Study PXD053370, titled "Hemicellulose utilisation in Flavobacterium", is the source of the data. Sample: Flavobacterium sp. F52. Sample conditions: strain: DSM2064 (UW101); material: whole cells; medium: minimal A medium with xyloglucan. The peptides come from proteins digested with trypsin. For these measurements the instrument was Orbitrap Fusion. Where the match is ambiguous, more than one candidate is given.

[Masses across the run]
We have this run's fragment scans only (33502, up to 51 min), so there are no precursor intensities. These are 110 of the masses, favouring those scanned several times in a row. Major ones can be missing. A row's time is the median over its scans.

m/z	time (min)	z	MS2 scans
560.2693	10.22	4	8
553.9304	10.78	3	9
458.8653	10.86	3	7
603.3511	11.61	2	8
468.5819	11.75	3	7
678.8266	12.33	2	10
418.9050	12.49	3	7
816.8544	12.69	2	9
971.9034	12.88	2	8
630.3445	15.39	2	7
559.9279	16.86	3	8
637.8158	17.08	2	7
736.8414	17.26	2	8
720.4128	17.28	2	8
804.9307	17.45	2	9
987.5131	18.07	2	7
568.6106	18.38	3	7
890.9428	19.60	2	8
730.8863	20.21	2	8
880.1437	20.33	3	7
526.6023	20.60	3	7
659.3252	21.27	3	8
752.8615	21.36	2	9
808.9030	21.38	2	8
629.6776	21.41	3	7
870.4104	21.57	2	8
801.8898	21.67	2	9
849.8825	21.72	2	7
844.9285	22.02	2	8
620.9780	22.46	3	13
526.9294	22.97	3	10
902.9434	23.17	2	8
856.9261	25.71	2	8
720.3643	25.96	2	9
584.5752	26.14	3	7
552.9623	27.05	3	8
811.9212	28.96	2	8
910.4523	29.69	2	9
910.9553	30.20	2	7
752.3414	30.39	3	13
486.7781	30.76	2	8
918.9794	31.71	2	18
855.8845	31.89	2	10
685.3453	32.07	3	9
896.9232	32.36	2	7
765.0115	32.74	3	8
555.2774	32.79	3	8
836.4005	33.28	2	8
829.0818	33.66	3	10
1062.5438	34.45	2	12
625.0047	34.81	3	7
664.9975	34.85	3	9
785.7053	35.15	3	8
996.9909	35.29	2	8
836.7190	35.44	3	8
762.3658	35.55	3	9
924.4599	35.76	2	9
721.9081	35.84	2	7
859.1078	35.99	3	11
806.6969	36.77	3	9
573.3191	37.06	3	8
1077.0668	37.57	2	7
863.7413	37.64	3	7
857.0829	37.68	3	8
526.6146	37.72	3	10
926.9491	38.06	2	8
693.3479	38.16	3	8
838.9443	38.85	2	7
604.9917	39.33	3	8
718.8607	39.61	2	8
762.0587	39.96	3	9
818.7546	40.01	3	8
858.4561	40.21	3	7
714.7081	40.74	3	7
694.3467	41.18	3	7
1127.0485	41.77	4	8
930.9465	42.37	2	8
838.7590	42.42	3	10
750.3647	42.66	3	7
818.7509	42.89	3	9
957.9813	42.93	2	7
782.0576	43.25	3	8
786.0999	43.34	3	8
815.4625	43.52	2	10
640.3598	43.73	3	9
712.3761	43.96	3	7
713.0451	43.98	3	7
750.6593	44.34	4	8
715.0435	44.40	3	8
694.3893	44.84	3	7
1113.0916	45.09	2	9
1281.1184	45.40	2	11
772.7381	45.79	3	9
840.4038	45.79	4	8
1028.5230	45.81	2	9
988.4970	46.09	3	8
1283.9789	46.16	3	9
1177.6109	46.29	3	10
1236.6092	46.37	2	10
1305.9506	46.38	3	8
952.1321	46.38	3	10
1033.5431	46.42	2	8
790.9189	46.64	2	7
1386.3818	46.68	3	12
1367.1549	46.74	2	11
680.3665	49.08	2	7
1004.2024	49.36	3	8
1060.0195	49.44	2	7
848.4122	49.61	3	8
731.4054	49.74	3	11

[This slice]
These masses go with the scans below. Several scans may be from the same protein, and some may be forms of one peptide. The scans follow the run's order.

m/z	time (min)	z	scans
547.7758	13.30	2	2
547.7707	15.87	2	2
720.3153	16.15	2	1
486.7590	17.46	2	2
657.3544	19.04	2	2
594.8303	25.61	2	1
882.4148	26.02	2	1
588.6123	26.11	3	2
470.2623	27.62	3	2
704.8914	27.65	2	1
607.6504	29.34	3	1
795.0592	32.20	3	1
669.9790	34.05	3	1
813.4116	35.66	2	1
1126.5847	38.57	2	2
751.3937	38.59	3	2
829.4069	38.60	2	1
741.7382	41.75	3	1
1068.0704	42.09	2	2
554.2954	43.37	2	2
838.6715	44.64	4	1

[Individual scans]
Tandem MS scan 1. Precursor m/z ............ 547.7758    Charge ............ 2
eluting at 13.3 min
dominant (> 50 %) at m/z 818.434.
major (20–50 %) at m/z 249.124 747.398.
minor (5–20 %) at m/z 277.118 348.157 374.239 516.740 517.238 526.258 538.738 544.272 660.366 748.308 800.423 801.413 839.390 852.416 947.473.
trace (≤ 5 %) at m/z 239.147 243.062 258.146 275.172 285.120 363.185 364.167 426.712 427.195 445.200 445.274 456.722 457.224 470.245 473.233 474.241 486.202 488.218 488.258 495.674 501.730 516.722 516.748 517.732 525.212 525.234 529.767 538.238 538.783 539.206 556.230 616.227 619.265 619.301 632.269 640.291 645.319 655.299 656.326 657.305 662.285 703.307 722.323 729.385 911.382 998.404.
Hits: {"FEASNTAVQK": "almost certain"}
Fragment annotation: 249.12 is a2+, 258.15 is y2-NH3+, 275.17 is y2+, 277.12 is b2+, 348.16 is b3+, 374.24 is y3+, 445.27 is y4+, 474.24 is y9++, 632.27 is b6-H2O+, 660.37 is y6+, 703.31 is b7-H2O+, 729.39 is y7-H2O+, 747.40 is y7+, 800.42 is y8-H2O+, 801.41 is y8-NH3+, 818.43 is y8+, 947.47 is y9+

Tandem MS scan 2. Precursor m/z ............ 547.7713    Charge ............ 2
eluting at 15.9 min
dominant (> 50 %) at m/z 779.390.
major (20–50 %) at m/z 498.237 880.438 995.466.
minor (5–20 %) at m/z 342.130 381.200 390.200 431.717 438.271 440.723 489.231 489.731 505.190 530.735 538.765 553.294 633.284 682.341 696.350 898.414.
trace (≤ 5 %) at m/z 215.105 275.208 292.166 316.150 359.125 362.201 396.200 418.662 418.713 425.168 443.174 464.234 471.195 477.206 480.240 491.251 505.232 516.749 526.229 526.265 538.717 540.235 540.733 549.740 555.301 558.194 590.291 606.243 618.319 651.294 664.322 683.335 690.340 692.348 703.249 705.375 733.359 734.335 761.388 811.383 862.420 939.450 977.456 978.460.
Hits: {"VDTPEDYKK": "almost certain"}
Protein: cytochrome-c oxidase (NU08_3814, A0A444VUA0, Flavobacterium anhuiense)
Fragment annotation: 215.11 is b2+, 275.21 is y2+, 292.17 is int. YK, 316.15 is b3+, 342.13 is int. PED, 381.20 is y6-H2O++, 390.20 is y6++, 431.72 is y7-H2O++, 438.27 is y3+, 440.72 is y7++, 443.17 is int. DTPE, 489.23 is y8-H2O++, 489.73 is y8-H2O++ M+1, 498.24 is y8++, 505.19 is int. PEDY, 538.77 is prec-H2O++, 553.29 is y4+, 633.28 is int. PEDYK, 664.32 is y5-H2O+, 682.34 is y5+, 761.39 is y6-H2O+, 779.39 is y6+, 862.42 is y7-H2O+, 880.44 is y7+, 977.46 is y8-H2O+, 995.47 is y8+

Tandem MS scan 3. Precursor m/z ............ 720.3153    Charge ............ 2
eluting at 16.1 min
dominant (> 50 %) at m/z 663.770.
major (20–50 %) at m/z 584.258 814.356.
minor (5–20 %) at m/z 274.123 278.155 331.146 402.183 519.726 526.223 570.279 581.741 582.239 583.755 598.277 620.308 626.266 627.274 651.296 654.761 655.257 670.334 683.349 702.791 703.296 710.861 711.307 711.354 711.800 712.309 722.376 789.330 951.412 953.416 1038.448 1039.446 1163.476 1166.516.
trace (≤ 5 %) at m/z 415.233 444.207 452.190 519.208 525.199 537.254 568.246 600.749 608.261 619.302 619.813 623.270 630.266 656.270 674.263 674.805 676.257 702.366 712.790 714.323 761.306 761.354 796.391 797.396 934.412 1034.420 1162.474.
Hits: {"IC[+57.0215]GASHYNMQMK": "almost certain"}
Protein: cytochrome-c oxidase (NU08_3814, A0A444VUA0, Flavobacterium anhuiense)
Fragment annotation: 274.12 is b2+, 278.16 is y2+, 331.15 is b3+, 402.18 is b4+, 452.19 is b8++, 519.73 is y8++, 537.25 is y4+, 581.74 is b10++, 582.24 is b10++ M+1, 583.76 is y10++, 584.26 is y10++ M+1, 598.28 is a6+, 608.26 is b6-H2O+, 626.27 is b6+, 651.30 is y5+, 654.76 is y11-H2O++, 655.26 is y11-NH3++, 663.77 is y11++, 711.31 is prec-H2O++, 711.80 is prec-NH3++, 789.33 is b7+, 814.36 is y6+, 951.41 is y7+, 1034.42 is b9+, 1038.45 is y8+, 1162.47 is b10+, 1166.52 is y10+

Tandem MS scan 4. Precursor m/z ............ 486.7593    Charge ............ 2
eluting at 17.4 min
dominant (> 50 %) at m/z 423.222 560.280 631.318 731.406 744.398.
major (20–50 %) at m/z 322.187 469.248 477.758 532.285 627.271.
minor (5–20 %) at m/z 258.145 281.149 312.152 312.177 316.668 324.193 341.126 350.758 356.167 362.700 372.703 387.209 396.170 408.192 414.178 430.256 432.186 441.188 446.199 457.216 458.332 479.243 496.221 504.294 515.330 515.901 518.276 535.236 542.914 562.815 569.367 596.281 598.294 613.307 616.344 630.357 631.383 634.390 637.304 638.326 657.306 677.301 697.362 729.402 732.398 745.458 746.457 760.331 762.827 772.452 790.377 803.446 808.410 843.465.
Hits: {"EVLAHFEK": "almost certain"}
Protein: Ribosomal RNA small subunit methyltransferase I (rsmI, A0A444W0B2, Flavobacterium anhuiense)
Fragment annotation: 258.15 is y2-H2O+, 322.19 is int. LAH, 324.19 is b3-H2O+, 356.17 is int. AHF, 372.70 is y6++, 423.22 is y3+, 477.76 is prec-H2O++, 532.29 is b5-H2O+, 560.28 is y4+, 613.31 is y5-H2O+, 631.32 is y5+, 697.36 is b6+, 744.40 is y6+, 843.47 is y7+

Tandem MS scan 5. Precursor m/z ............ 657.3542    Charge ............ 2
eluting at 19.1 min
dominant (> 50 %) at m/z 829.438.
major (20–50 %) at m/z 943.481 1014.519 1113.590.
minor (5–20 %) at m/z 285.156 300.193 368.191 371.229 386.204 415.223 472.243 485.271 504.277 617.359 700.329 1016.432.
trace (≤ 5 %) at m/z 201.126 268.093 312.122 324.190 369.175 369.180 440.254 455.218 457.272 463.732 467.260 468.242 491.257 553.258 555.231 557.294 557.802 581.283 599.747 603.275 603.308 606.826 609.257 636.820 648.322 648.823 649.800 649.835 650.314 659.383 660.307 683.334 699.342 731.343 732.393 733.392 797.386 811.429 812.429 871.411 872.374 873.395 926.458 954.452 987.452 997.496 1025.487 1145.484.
Hits: {"TVVANPDLTQGAK": "almost certain"}
Fragment annotation: 201.13 is b2+, 285.16 is int. VAN, 300.19 is b3+, 371.23 is b4+, 386.20 is y4-NH3+, 415.22 is y8++, 457.27 is a5+, 463.73 is y9-NH3++, 467.26 is b5-H2O+, 468.24 is b5-NH3+, 472.24 is y9++, 485.27 is b5+, 504.28 is y5+, 557.29 is y11++, 606.83 is y12++, 617.36 is y6+, 732.39 is y7+, 811.43 is y8-H2O+, 829.44 is y8+, 926.46 is y9-NH3+, 943.48 is y9+, 997.50 is y10-NH3+, 1014.52 is y10+, 1113.59 is y11+

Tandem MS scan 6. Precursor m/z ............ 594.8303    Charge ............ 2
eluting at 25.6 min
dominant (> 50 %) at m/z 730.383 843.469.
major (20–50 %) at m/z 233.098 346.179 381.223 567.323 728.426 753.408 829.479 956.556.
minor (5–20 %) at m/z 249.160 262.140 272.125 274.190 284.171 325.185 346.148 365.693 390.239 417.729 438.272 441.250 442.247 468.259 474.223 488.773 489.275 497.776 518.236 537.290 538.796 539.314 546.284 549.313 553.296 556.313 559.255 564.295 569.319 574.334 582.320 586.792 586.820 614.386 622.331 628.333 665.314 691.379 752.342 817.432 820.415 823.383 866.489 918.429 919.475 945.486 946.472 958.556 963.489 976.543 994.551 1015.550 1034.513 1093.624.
Hits: {"TMILYVSPHK": "highly likely"}
Protein: Ribosomal RNA small subunit methyltransferase I (rsmI, A0A444W0B2, Flavobacterium anhuiense)
Fragment annotation: 233.10 is b2+, 284.17 is y2+, 346.18 is b3+, 365.69 is y6++, 381.22 is y3+, 390.24 is int. ILY, 441.25 is b4-H2O+, 468.26 is y4+, 549.31 is y5-H2O+, 567.32 is y5+, 622.33 is b5+, 730.38 is y6+, 843.47 is y7+, 956.56 is y8+

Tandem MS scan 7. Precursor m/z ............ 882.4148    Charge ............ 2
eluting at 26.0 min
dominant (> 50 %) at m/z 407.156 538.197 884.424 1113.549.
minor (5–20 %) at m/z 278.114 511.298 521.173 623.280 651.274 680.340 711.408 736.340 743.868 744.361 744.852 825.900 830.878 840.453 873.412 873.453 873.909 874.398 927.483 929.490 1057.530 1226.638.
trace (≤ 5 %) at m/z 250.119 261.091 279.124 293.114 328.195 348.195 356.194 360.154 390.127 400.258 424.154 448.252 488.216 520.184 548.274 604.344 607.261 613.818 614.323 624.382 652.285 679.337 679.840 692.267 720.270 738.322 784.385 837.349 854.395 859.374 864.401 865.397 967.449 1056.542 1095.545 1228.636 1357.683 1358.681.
Hits: {"NYEMIGESESINHIK": "almost certain"}
Fragment annotation: 250.12 is a2+, 261.09 is b2-NH3+, 278.11 is b2+, 293.11 is int. YE, 390.13 is b3-NH3+, 407.16 is b3+, 424.15 is int. YEM, 511.30 is y4+, 520.18 is b4-H2O+, 521.17 is b4-NH3+, 538.20 is b4+, 548.27 is y10-H2O++, 613.82 is y11++, 614.32 is y11++ M+1, 623.28 is a5+, 624.38 is y5+, 651.27 is b5+, 679.34 is y12++, 679.84 is y12++ M+1, 680.34 is y12++ M+2, 711.41 is y6+, 743.87 is y13++, 837.35 is b7+, 840.45 is y7+, 873.41 is prec-H2O++, 873.91 is prec-NH3++, 927.48 is y8+, 1056.54 is y9+, 1095.55 is y10-H2O+, 1113.55 is y10+, 1226.64 is y11+, 1357.68 is y12+, 1358.68 is y12+ M+1

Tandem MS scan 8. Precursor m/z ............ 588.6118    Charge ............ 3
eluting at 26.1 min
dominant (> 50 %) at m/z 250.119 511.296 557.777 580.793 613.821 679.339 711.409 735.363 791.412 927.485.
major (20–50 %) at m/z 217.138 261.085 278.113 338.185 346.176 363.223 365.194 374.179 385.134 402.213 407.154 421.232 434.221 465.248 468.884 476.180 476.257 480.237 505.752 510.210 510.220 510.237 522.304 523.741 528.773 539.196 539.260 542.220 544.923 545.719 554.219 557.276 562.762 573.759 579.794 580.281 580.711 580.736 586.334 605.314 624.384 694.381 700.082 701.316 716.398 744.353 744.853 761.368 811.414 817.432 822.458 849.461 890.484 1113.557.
The same neutral mass as scan 7, in a different charge state and at about the same time. The peaks in common include that scan's b3+, y4+, y5+, y6+, y8+, y10+, y11++ and y12++.
Hits: {"NYEMIGESESINHIK": "almost certain"}
Fragment annotation: 250.12 is a2+, 261.09 is b2-NH3+, 278.11 is b2+, 365.19 is int. INH, 407.15 is b3+, 511.30 is y4+, 528.77 is y9++, 557.28 is y10++, 605.31 is y11-NH3++, 613.82 is y11++, 624.38 is y5+, 679.34 is y12++, 694.38 is y6-NH3+, 711.41 is y6+, 822.46 is y7-H2O+, 927.49 is y8+, 1113.56 is y10+

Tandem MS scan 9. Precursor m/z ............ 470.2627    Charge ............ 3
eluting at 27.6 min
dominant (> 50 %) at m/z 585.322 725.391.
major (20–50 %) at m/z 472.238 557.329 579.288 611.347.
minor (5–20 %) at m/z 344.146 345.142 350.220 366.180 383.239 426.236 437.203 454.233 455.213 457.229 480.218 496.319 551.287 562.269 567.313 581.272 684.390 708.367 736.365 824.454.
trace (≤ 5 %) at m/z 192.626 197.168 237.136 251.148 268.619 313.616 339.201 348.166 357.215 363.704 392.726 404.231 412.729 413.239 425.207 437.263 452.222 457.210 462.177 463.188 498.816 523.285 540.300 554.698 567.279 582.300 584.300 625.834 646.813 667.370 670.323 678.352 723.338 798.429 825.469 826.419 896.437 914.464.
Hits: {"KIDDLVNDIHVK": "almost certain"}
Protein: Methyl-accepting chemotaxis protein (SAMN02927916_2106, A0ABY0LR81, Flavobacterium anhuiense)
Fragment annotation: 251.15 is int. IH, 339.20 is b3-H2O+, 344.15 is int. IDD, 357.22 is b3+, 383.24 is y3+, 412.73 is y7++, 454.23 is b4-H2O+, 455.21 is b4-NH3+, 457.23 is b8++, 472.24 is b4+, 480.22 is int. NDIH, 496.32 is y4+, 557.33 is a5+, 567.31 is b5-H2O+, 582.30 is b10++, 584.30 is y10++, 585.32 is b5+, 611.35 is y5+, 667.37 is b6-NH3+, 684.39 is b6+, 708.37 is y6-NH3+, 725.39 is y6+, 798.43 is b7+, 824.45 is y7+, 896.44 is b8-NH3+

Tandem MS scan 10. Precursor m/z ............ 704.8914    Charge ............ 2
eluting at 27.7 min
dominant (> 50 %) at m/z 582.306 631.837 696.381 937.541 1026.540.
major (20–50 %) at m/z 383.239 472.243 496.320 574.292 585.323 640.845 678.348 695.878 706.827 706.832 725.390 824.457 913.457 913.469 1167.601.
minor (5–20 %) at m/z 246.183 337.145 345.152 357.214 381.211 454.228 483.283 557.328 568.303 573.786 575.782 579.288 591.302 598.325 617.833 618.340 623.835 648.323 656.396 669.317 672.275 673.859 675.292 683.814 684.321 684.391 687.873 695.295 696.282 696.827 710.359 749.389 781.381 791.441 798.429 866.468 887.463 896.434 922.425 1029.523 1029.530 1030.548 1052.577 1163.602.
The same neutral mass as scan 9, in a different charge state and at about the same time. The peaks in common include that scan's b5+, b6+, b7+, b10++, y3+, y4+, y6+ and y7+.
Hits: {"KIDDLVNDIHVK": "almost certain"}
Protein: Methyl-accepting chemotaxis protein (SAMN02927916_2106, A0ABY0LR81, Flavobacterium anhuiense)
Fragment annotation: 246.18 is y2+, 357.21 is b3+, 383.24 is y3+, 454.23 is b4-H2O+, 472.24 is b4+, 496.32 is y4+, 557.33 is a5+, 568.30 is b5-NH3+, 573.79 is b10-NH3++, 575.78 is y10-NH3++, 582.31 is b10++, 585.32 is b5+, 631.84 is b11++, 640.85 is y11++, 656.40 is a6+, 684.39 is b6+, 695.88 is prec-H2O++, 696.38 is prec-NH3++, 725.39 is y6+, 798.43 is b7+, 824.46 is y7+, 896.43 is b8-NH3+, 913.46 is b8+, 937.54 is y8+, 1026.54 is b9+, 1052.58 is y9+, 1163.60 is b10+, 1167.60 is y10+

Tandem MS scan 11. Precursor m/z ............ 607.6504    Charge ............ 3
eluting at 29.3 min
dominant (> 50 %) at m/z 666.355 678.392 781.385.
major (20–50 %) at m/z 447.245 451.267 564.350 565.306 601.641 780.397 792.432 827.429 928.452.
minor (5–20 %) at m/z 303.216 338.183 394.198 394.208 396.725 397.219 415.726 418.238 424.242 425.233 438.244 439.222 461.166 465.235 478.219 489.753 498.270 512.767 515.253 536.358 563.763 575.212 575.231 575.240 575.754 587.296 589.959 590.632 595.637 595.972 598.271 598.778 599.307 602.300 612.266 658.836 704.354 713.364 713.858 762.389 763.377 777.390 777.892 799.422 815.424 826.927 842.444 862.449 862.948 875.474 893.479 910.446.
Hits: unassigned
Several fragments fit a peptide of similar m/z: HSLLLNNTFNTFDRK [z=3] - 303.22 is y2+, 338.18 is b3+, 418.24 is y3+, 451.27 is b4+, 564.35 is b5+, 565.31 is y4+, 666.36 is y5+, 678.39 is b6+, 780.40 is y6+, 792.43 is b7+, 893.48 is b8+

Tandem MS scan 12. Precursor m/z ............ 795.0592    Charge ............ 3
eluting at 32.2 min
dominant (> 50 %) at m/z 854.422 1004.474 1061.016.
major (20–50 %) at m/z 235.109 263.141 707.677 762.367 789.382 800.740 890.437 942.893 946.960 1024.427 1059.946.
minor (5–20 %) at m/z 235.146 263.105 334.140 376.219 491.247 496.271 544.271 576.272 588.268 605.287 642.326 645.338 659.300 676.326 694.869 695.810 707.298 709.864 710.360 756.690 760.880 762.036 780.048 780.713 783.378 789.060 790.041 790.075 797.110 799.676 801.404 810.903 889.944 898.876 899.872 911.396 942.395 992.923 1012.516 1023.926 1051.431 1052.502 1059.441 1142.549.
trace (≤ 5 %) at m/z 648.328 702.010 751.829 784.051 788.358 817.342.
Hits: {"VYLDNASTTAMRPEVVQEMTK": "highly likely"}
Fragment annotation: 235.15 is a2+, 263.14 is b2+, 376.22 is b3+, 491.25 is b4+, 588.27 is b5-NH3+, 605.29 is b5+, 659.30 is b6-NH3+, 676.33 is b6+, 707.68 is y19+++, 709.86 is y12++, 710.36 is y12++ M+1, 762.04 is y20+++, 762.37 is y20+++ M+1, 789.06 is prec-H2O+++, 789.38 is prec-NH3+++, 810.90 is y14++, 854.42 is y15++, 889.94 is y16++, 946.96 is y17++, 1004.47 is y18++, 1052.50 is y19-NH3++, 1061.02 is y19++, 1142.55 is y20++

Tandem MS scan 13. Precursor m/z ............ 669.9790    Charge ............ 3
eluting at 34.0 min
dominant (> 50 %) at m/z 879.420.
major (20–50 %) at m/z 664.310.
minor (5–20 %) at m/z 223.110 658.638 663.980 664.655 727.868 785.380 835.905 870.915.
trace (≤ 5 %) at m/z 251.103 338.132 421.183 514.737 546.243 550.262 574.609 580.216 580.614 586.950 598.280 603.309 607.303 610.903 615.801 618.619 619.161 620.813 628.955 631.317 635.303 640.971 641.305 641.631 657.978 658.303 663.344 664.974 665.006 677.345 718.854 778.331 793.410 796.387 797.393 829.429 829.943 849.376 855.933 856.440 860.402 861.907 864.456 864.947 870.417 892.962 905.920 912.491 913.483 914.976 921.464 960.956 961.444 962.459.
Hits: {"SYSTDEILHIANEQEMK": "almost certain"}
Fragment annotation: 223.11 is a2+, 251.10 is b2+, 338.13 is b3+, 514.74 is b9-H2O++, 550.26 is y9++, 615.80 is b11++, 640.97 is y16+++, 641.31 is y16+++ M+1, 663.34 is y11++, 663.98 is prec-H2O+++, 664.31 is prec-NH3+++, 718.85 is y12-H2O++, 727.87 is y12++, 778.33 is y6+, 785.38 is y13++, 835.91 is y14++, 849.38 is y7+, 870.42 is y15-H2O++, 870.92 is y15-NH3++, 879.42 is y15++, 960.96 is y16++, 962.46 is y8+

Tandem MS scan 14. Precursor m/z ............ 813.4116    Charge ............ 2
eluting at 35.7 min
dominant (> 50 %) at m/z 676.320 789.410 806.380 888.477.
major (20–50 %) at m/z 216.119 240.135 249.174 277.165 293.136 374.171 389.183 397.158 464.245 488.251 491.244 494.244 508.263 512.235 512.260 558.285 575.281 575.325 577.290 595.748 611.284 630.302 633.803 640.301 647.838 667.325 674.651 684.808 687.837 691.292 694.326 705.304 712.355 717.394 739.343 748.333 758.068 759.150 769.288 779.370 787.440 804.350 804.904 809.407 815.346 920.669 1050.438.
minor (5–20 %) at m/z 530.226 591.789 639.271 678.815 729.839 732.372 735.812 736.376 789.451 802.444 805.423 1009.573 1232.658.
Hits: {"AFLDQYVIGQDQTK": "highly likely"}
Protein: ATP-dependent Clp protease ATP-binding subunit ClpX (clpX, A0A444VTH6, Flavobacterium anhuiense)
Fragment annotation: 491.24 is y4+, 575.28 is b5+, 676.32 is y6+, 789.41 is y7+, 804.90 is prec-NH3++, 888.48 is y8+

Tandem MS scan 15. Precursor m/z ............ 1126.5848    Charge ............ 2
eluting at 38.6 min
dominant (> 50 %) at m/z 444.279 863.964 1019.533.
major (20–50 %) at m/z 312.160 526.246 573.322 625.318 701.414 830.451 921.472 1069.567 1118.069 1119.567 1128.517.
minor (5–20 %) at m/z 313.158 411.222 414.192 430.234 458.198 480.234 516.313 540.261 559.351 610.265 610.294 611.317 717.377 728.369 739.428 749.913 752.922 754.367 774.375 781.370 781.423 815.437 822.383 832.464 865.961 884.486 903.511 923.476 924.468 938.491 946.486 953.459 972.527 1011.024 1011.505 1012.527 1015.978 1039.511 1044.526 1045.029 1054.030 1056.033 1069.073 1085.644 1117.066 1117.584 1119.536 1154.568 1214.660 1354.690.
Hits: {"DVPVDVENLGEIAAEKEPTVK": "almost certain"}
Fragment annotation: 312.16 is b3+, 411.22 is b4+, 444.28 is y4+, 526.25 is b5+, 540.26 is int. PVDVE, 573.32 is y5+, 625.32 is b6+, 701.41 is y6+, 749.91 is y14++, 754.37 is b7+, 830.45 is y7+, 863.96 is y16++, 884.49 is y8-NH3+, 921.47 is y17++, 953.46 is b18++, 972.53 is y9+, 1011.02 is y19-NH3++, 1019.53 is y19++, 1044.53 is b20-H2O++, 1045.03 is b20-NH3++, 1069.07 is y20++, 1117.58 is prec-H2O++, 1118.07 is prec-NH3++, 1214.66 is y11+

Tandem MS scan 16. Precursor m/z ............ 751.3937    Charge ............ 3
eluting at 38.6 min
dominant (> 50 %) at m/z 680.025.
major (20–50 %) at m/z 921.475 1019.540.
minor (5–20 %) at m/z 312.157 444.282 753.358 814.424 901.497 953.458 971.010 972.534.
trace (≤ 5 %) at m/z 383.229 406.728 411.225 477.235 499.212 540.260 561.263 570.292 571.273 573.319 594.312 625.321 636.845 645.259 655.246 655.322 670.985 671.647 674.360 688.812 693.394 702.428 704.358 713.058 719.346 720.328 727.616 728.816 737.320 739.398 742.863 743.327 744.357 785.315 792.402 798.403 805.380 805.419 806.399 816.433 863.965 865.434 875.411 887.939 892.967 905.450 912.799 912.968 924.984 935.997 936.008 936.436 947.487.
The same neutral mass as scan 15, at another charge and at about the same time. The peaks in common include that scan's b6+, b18++, y4+, y5+, y9+, y16++, y17++ and y19++.
Hits: {"DVPVDVENLGEIAAEKEPTVK": "almost certain"}
Fragment annotation: 312.16 is b3+, 383.23 is a4+, 406.73 is y7-H2O++, 411.23 is b4+, 444.28 is y4+, 573.32 is y5+, 625.32 is b6+, 680.03 is y19+++, 805.42 is y15-H2O++, 814.42 is y15++, 863.97 is y16++, 901.50 is y8+, 912.97 is y17-NH3++, 921.48 is y17++, 953.46 is b18++, 971.01 is y18++, 972.53 is y9+, 1019.54 is y19++

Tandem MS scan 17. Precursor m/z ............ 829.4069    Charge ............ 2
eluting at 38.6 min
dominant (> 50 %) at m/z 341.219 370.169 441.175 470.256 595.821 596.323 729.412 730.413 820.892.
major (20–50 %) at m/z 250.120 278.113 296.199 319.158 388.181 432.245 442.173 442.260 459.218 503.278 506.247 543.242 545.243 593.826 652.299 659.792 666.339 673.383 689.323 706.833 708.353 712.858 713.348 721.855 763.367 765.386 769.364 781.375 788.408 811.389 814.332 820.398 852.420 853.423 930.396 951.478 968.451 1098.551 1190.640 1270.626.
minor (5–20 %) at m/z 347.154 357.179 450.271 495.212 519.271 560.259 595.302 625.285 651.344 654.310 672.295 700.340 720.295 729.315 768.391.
Hits: {"NTTAATFYDGLENLK": "almost certain"}
Fragment annotation: 370.17 is b4-H2O+, 388.18 is b4+, 459.22 is b5+, 470.26 is int. LENL, 503.28 is y4+, 543.24 is b6-NH3+, 560.26 is b6+, 673.38 is y6+, 689.32 is b7-H2O+, 712.86 is y13-H2O++, 713.35 is y13-NH3++, 721.86 is y13++, 763.37 is y14-H2O++, 788.41 is y7+, 820.40 is prec-H2O++, 820.89 is prec-NH3++, 951.48 is y8+, 1098.55 is y9+, 1270.63 is y11+

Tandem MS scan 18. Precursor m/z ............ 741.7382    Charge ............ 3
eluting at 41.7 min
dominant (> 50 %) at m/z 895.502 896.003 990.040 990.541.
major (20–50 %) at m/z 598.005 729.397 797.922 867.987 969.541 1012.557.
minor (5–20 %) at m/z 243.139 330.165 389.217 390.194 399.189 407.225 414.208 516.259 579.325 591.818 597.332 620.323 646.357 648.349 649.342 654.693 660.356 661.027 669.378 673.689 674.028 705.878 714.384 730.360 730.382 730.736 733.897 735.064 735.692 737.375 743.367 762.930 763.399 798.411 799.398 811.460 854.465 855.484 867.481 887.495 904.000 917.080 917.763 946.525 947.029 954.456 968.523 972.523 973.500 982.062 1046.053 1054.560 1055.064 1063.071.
Hits: {"VSTEVLEAVLDQHSGVEGILK": "more likely than not"}
Fragment annotation: 399.19 is b4-H2O+, 516.26 is b5+, 591.82 is y11++, 648.35 is y12++, 797.92 is y15++, 854.47 is y16++, 904.00 is y17++, 968.52 is y18++, 973.50 is b19-H2O++

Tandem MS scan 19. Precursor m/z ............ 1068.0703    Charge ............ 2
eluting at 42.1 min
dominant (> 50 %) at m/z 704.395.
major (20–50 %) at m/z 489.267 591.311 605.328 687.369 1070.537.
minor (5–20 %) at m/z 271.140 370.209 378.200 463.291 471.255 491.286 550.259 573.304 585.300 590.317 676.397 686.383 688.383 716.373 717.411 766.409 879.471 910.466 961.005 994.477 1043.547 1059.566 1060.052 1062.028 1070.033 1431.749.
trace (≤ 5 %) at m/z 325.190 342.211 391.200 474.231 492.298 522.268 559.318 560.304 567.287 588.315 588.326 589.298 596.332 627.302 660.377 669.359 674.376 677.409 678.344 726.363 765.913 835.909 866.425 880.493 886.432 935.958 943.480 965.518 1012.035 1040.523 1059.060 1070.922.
Hits: {"LTYINVPINIQFETPGTSK": "almost certain"}
Fragment annotation: 378.20 is b3+, 391.20 is int. YIN, 463.29 is a4+, 471.26 is y5-H2O+, 489.27 is y5+, 491.29 is b4+, 590.32 is y6+, 605.33 is b5+, 676.40 is a6+, 686.38 is b6-H2O+, 687.37 is b6-NH3+, 704.40 is b6+, 716.37 is y13++, 765.91 is y14++, 766.41 is y14++ M+1, 866.43 is y8+, 879.47 is y16++, 961.01 is y17++, 994.48 is y9+, 1059.06 is prec-H2O++, 1059.57 is prec-NH3++, 1431.75 is y13+

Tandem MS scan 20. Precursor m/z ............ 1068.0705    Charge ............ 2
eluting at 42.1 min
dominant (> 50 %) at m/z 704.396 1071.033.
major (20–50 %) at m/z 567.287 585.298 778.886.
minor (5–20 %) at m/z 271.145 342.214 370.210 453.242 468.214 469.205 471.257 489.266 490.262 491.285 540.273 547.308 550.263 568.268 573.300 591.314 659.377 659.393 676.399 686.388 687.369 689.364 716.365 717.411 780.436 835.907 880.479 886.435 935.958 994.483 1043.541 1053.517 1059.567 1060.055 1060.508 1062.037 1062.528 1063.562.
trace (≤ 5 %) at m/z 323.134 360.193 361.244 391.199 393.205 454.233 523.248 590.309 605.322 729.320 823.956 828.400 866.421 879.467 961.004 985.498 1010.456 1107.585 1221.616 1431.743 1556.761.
The same precursor as scan 19 and at about the same time. Recurring here: that scan's y5+, y6+, y8+, y9+, y13+, y13++, y16++ and y17++.
Hits: {"LTYINVPINIQFETPGTSK": "almost certain"}
Fragment annotation: 360.19 is b3-H2O+, 391.20 is int. YIN, 471.26 is y5-H2O+, 489.27 is y5+, 490.26 is int. YINV, 491.29 is b4+, 590.31 is y6+, 605.32 is b5+, 676.40 is a6+, 686.39 is b6-H2O+, 687.37 is b6-NH3+, 704.40 is b6+, 716.37 is y13++, 866.42 is y8+, 879.47 is y16++, 961.00 is y17++, 994.48 is y9+, 1059.57 is prec-NH3++, 1221.62 is y11+, 1431.74 is y13+

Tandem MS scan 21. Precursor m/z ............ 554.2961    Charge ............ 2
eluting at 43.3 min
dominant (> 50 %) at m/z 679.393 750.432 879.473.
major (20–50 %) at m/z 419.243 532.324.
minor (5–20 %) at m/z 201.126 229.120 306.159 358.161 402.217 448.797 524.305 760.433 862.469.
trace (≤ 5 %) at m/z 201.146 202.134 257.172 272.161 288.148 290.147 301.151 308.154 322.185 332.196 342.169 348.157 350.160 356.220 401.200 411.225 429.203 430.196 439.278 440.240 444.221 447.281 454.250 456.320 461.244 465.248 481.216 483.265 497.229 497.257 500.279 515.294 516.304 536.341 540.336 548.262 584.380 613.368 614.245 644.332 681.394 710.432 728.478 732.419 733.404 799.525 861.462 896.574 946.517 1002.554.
Hits: {"DLEAFLIMR": "almost certain"}
Fragment annotation: 201.13 is a2+, 229.12 is b2+, 288.15 is y2-H2O+, 306.16 is y2+, 332.20 is int. AFL, 348.16 is int. EAF, 358.16 is b3+, 401.20 is a4+, 402.22 is y3-NH3+, 419.24 is y3+, 429.20 is b4+, 440.24 is y7++, 515.29 is y4-NH3+, 532.32 is y4+, 679.39 is y5+, 733.40 is y6-NH3+, 750.43 is y6+, 861.46 is y7-H2O+, 879.47 is y7+

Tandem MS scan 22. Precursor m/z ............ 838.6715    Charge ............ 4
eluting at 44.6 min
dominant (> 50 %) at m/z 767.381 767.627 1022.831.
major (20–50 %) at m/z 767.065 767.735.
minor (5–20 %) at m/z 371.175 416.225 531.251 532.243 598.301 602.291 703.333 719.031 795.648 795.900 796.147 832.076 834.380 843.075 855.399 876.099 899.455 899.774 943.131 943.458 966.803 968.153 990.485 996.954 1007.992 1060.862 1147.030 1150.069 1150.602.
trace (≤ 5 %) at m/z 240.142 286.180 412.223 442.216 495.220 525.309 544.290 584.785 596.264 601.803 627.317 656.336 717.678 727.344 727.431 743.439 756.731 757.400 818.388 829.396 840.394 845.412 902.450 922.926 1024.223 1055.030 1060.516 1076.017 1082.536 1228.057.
Hits: {"TALPAAMAVEVFHNFSLVHDDIMDDAPLRR": "highly likely"}
Protein: Geranylgeranyl diphosphate synthase, type II (SAMN02927916_0682, A0ABY0LA41, Flavobacterium anhuiense)
Fragment annotation: 286.18 is b3+, 371.18 is int. PAAM, 525.31 is b6+, 656.34 is b7+, 717.68 is y18+++, 727.34 is y12++, 727.43 is y6+, 767.38 is y27++++, 767.63 is y27++++ M+1, 795.65 is y28++++, 795.90 is y28++++ M+1, 796.15 is y28++++ M+2, 899.46 is y23+++, 943.13 is y24+++, 943.46 is y24+++ M+1, 966.80 is y25+++, 990.49 is y26+++, 1022.83 is y27+++, 1060.52 is y28+++, 1076.02 is y18++

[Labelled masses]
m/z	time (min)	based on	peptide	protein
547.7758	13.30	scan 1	FEASNTAVQK	-
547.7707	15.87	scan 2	VDTPEDYKK	cytochrome-c oxidase (A0A444VUA0)
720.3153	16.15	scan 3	IC[+57.0215]GASHYNMQMK	cytochrome-c oxidase (A0A444VUA0)
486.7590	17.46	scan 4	EVLAHFEK	rsmI
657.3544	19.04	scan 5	TVVANPDLTQGAK	-
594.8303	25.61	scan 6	TMILYVSPHK	rsmI
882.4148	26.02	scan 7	NYEMIGESESINHIK	-
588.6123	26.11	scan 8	NYEMIGESESINHIK	-
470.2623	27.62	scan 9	KIDDLVNDIHVK	Methyl-accepting chemotaxis protein (A0ABY0LR81)
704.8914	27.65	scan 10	KIDDLVNDIHVK	Methyl-accepting chemotaxis protein (A0ABY0LR81)
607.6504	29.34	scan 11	no label	-
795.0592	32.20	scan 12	VYLDNASTTAMRPEVVQEMTK	-
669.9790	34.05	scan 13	SYSTDEILHIANEQEMK	-
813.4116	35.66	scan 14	AFLDQYVIGQDQTK	clpX
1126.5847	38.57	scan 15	DVPVDVENLGEIAAEKEPTVK	-
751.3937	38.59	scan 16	DVPVDVENLGEIAAEKEPTVK	-
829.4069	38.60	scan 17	NTTAATFYDGLENLK	-
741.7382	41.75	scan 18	VSTEVLEAVLDQHSGVEGILK (uncertain)	-
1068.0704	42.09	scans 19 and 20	LTYINVPINIQFETPGTSK	-
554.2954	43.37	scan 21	DLEAFLIMR	-
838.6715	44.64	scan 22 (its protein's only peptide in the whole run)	TALPAAMAVEVFHNFSLVHDDIMDDAPLRR	Geranylgeranyl diphosphate synthase, type II (A0ABY0LA41) (rests on one peptide)

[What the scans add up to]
- Scans 2 and 3: 2 peptides of cytochrome-c oxidase (NU08_3814, A0A444VUA0, Flavobacterium anhuiense). These scans cover residues 318-329 and 332-340 of its 396 residues.
- Scans 4 and 6: 2 peptides of Ribosomal RNA small subunit methyltransferase I (rsmI, A0A444W0B2, Flavobacterium anhuiense). These scans cover residues 154-163 and 201-208 of its 239 residues.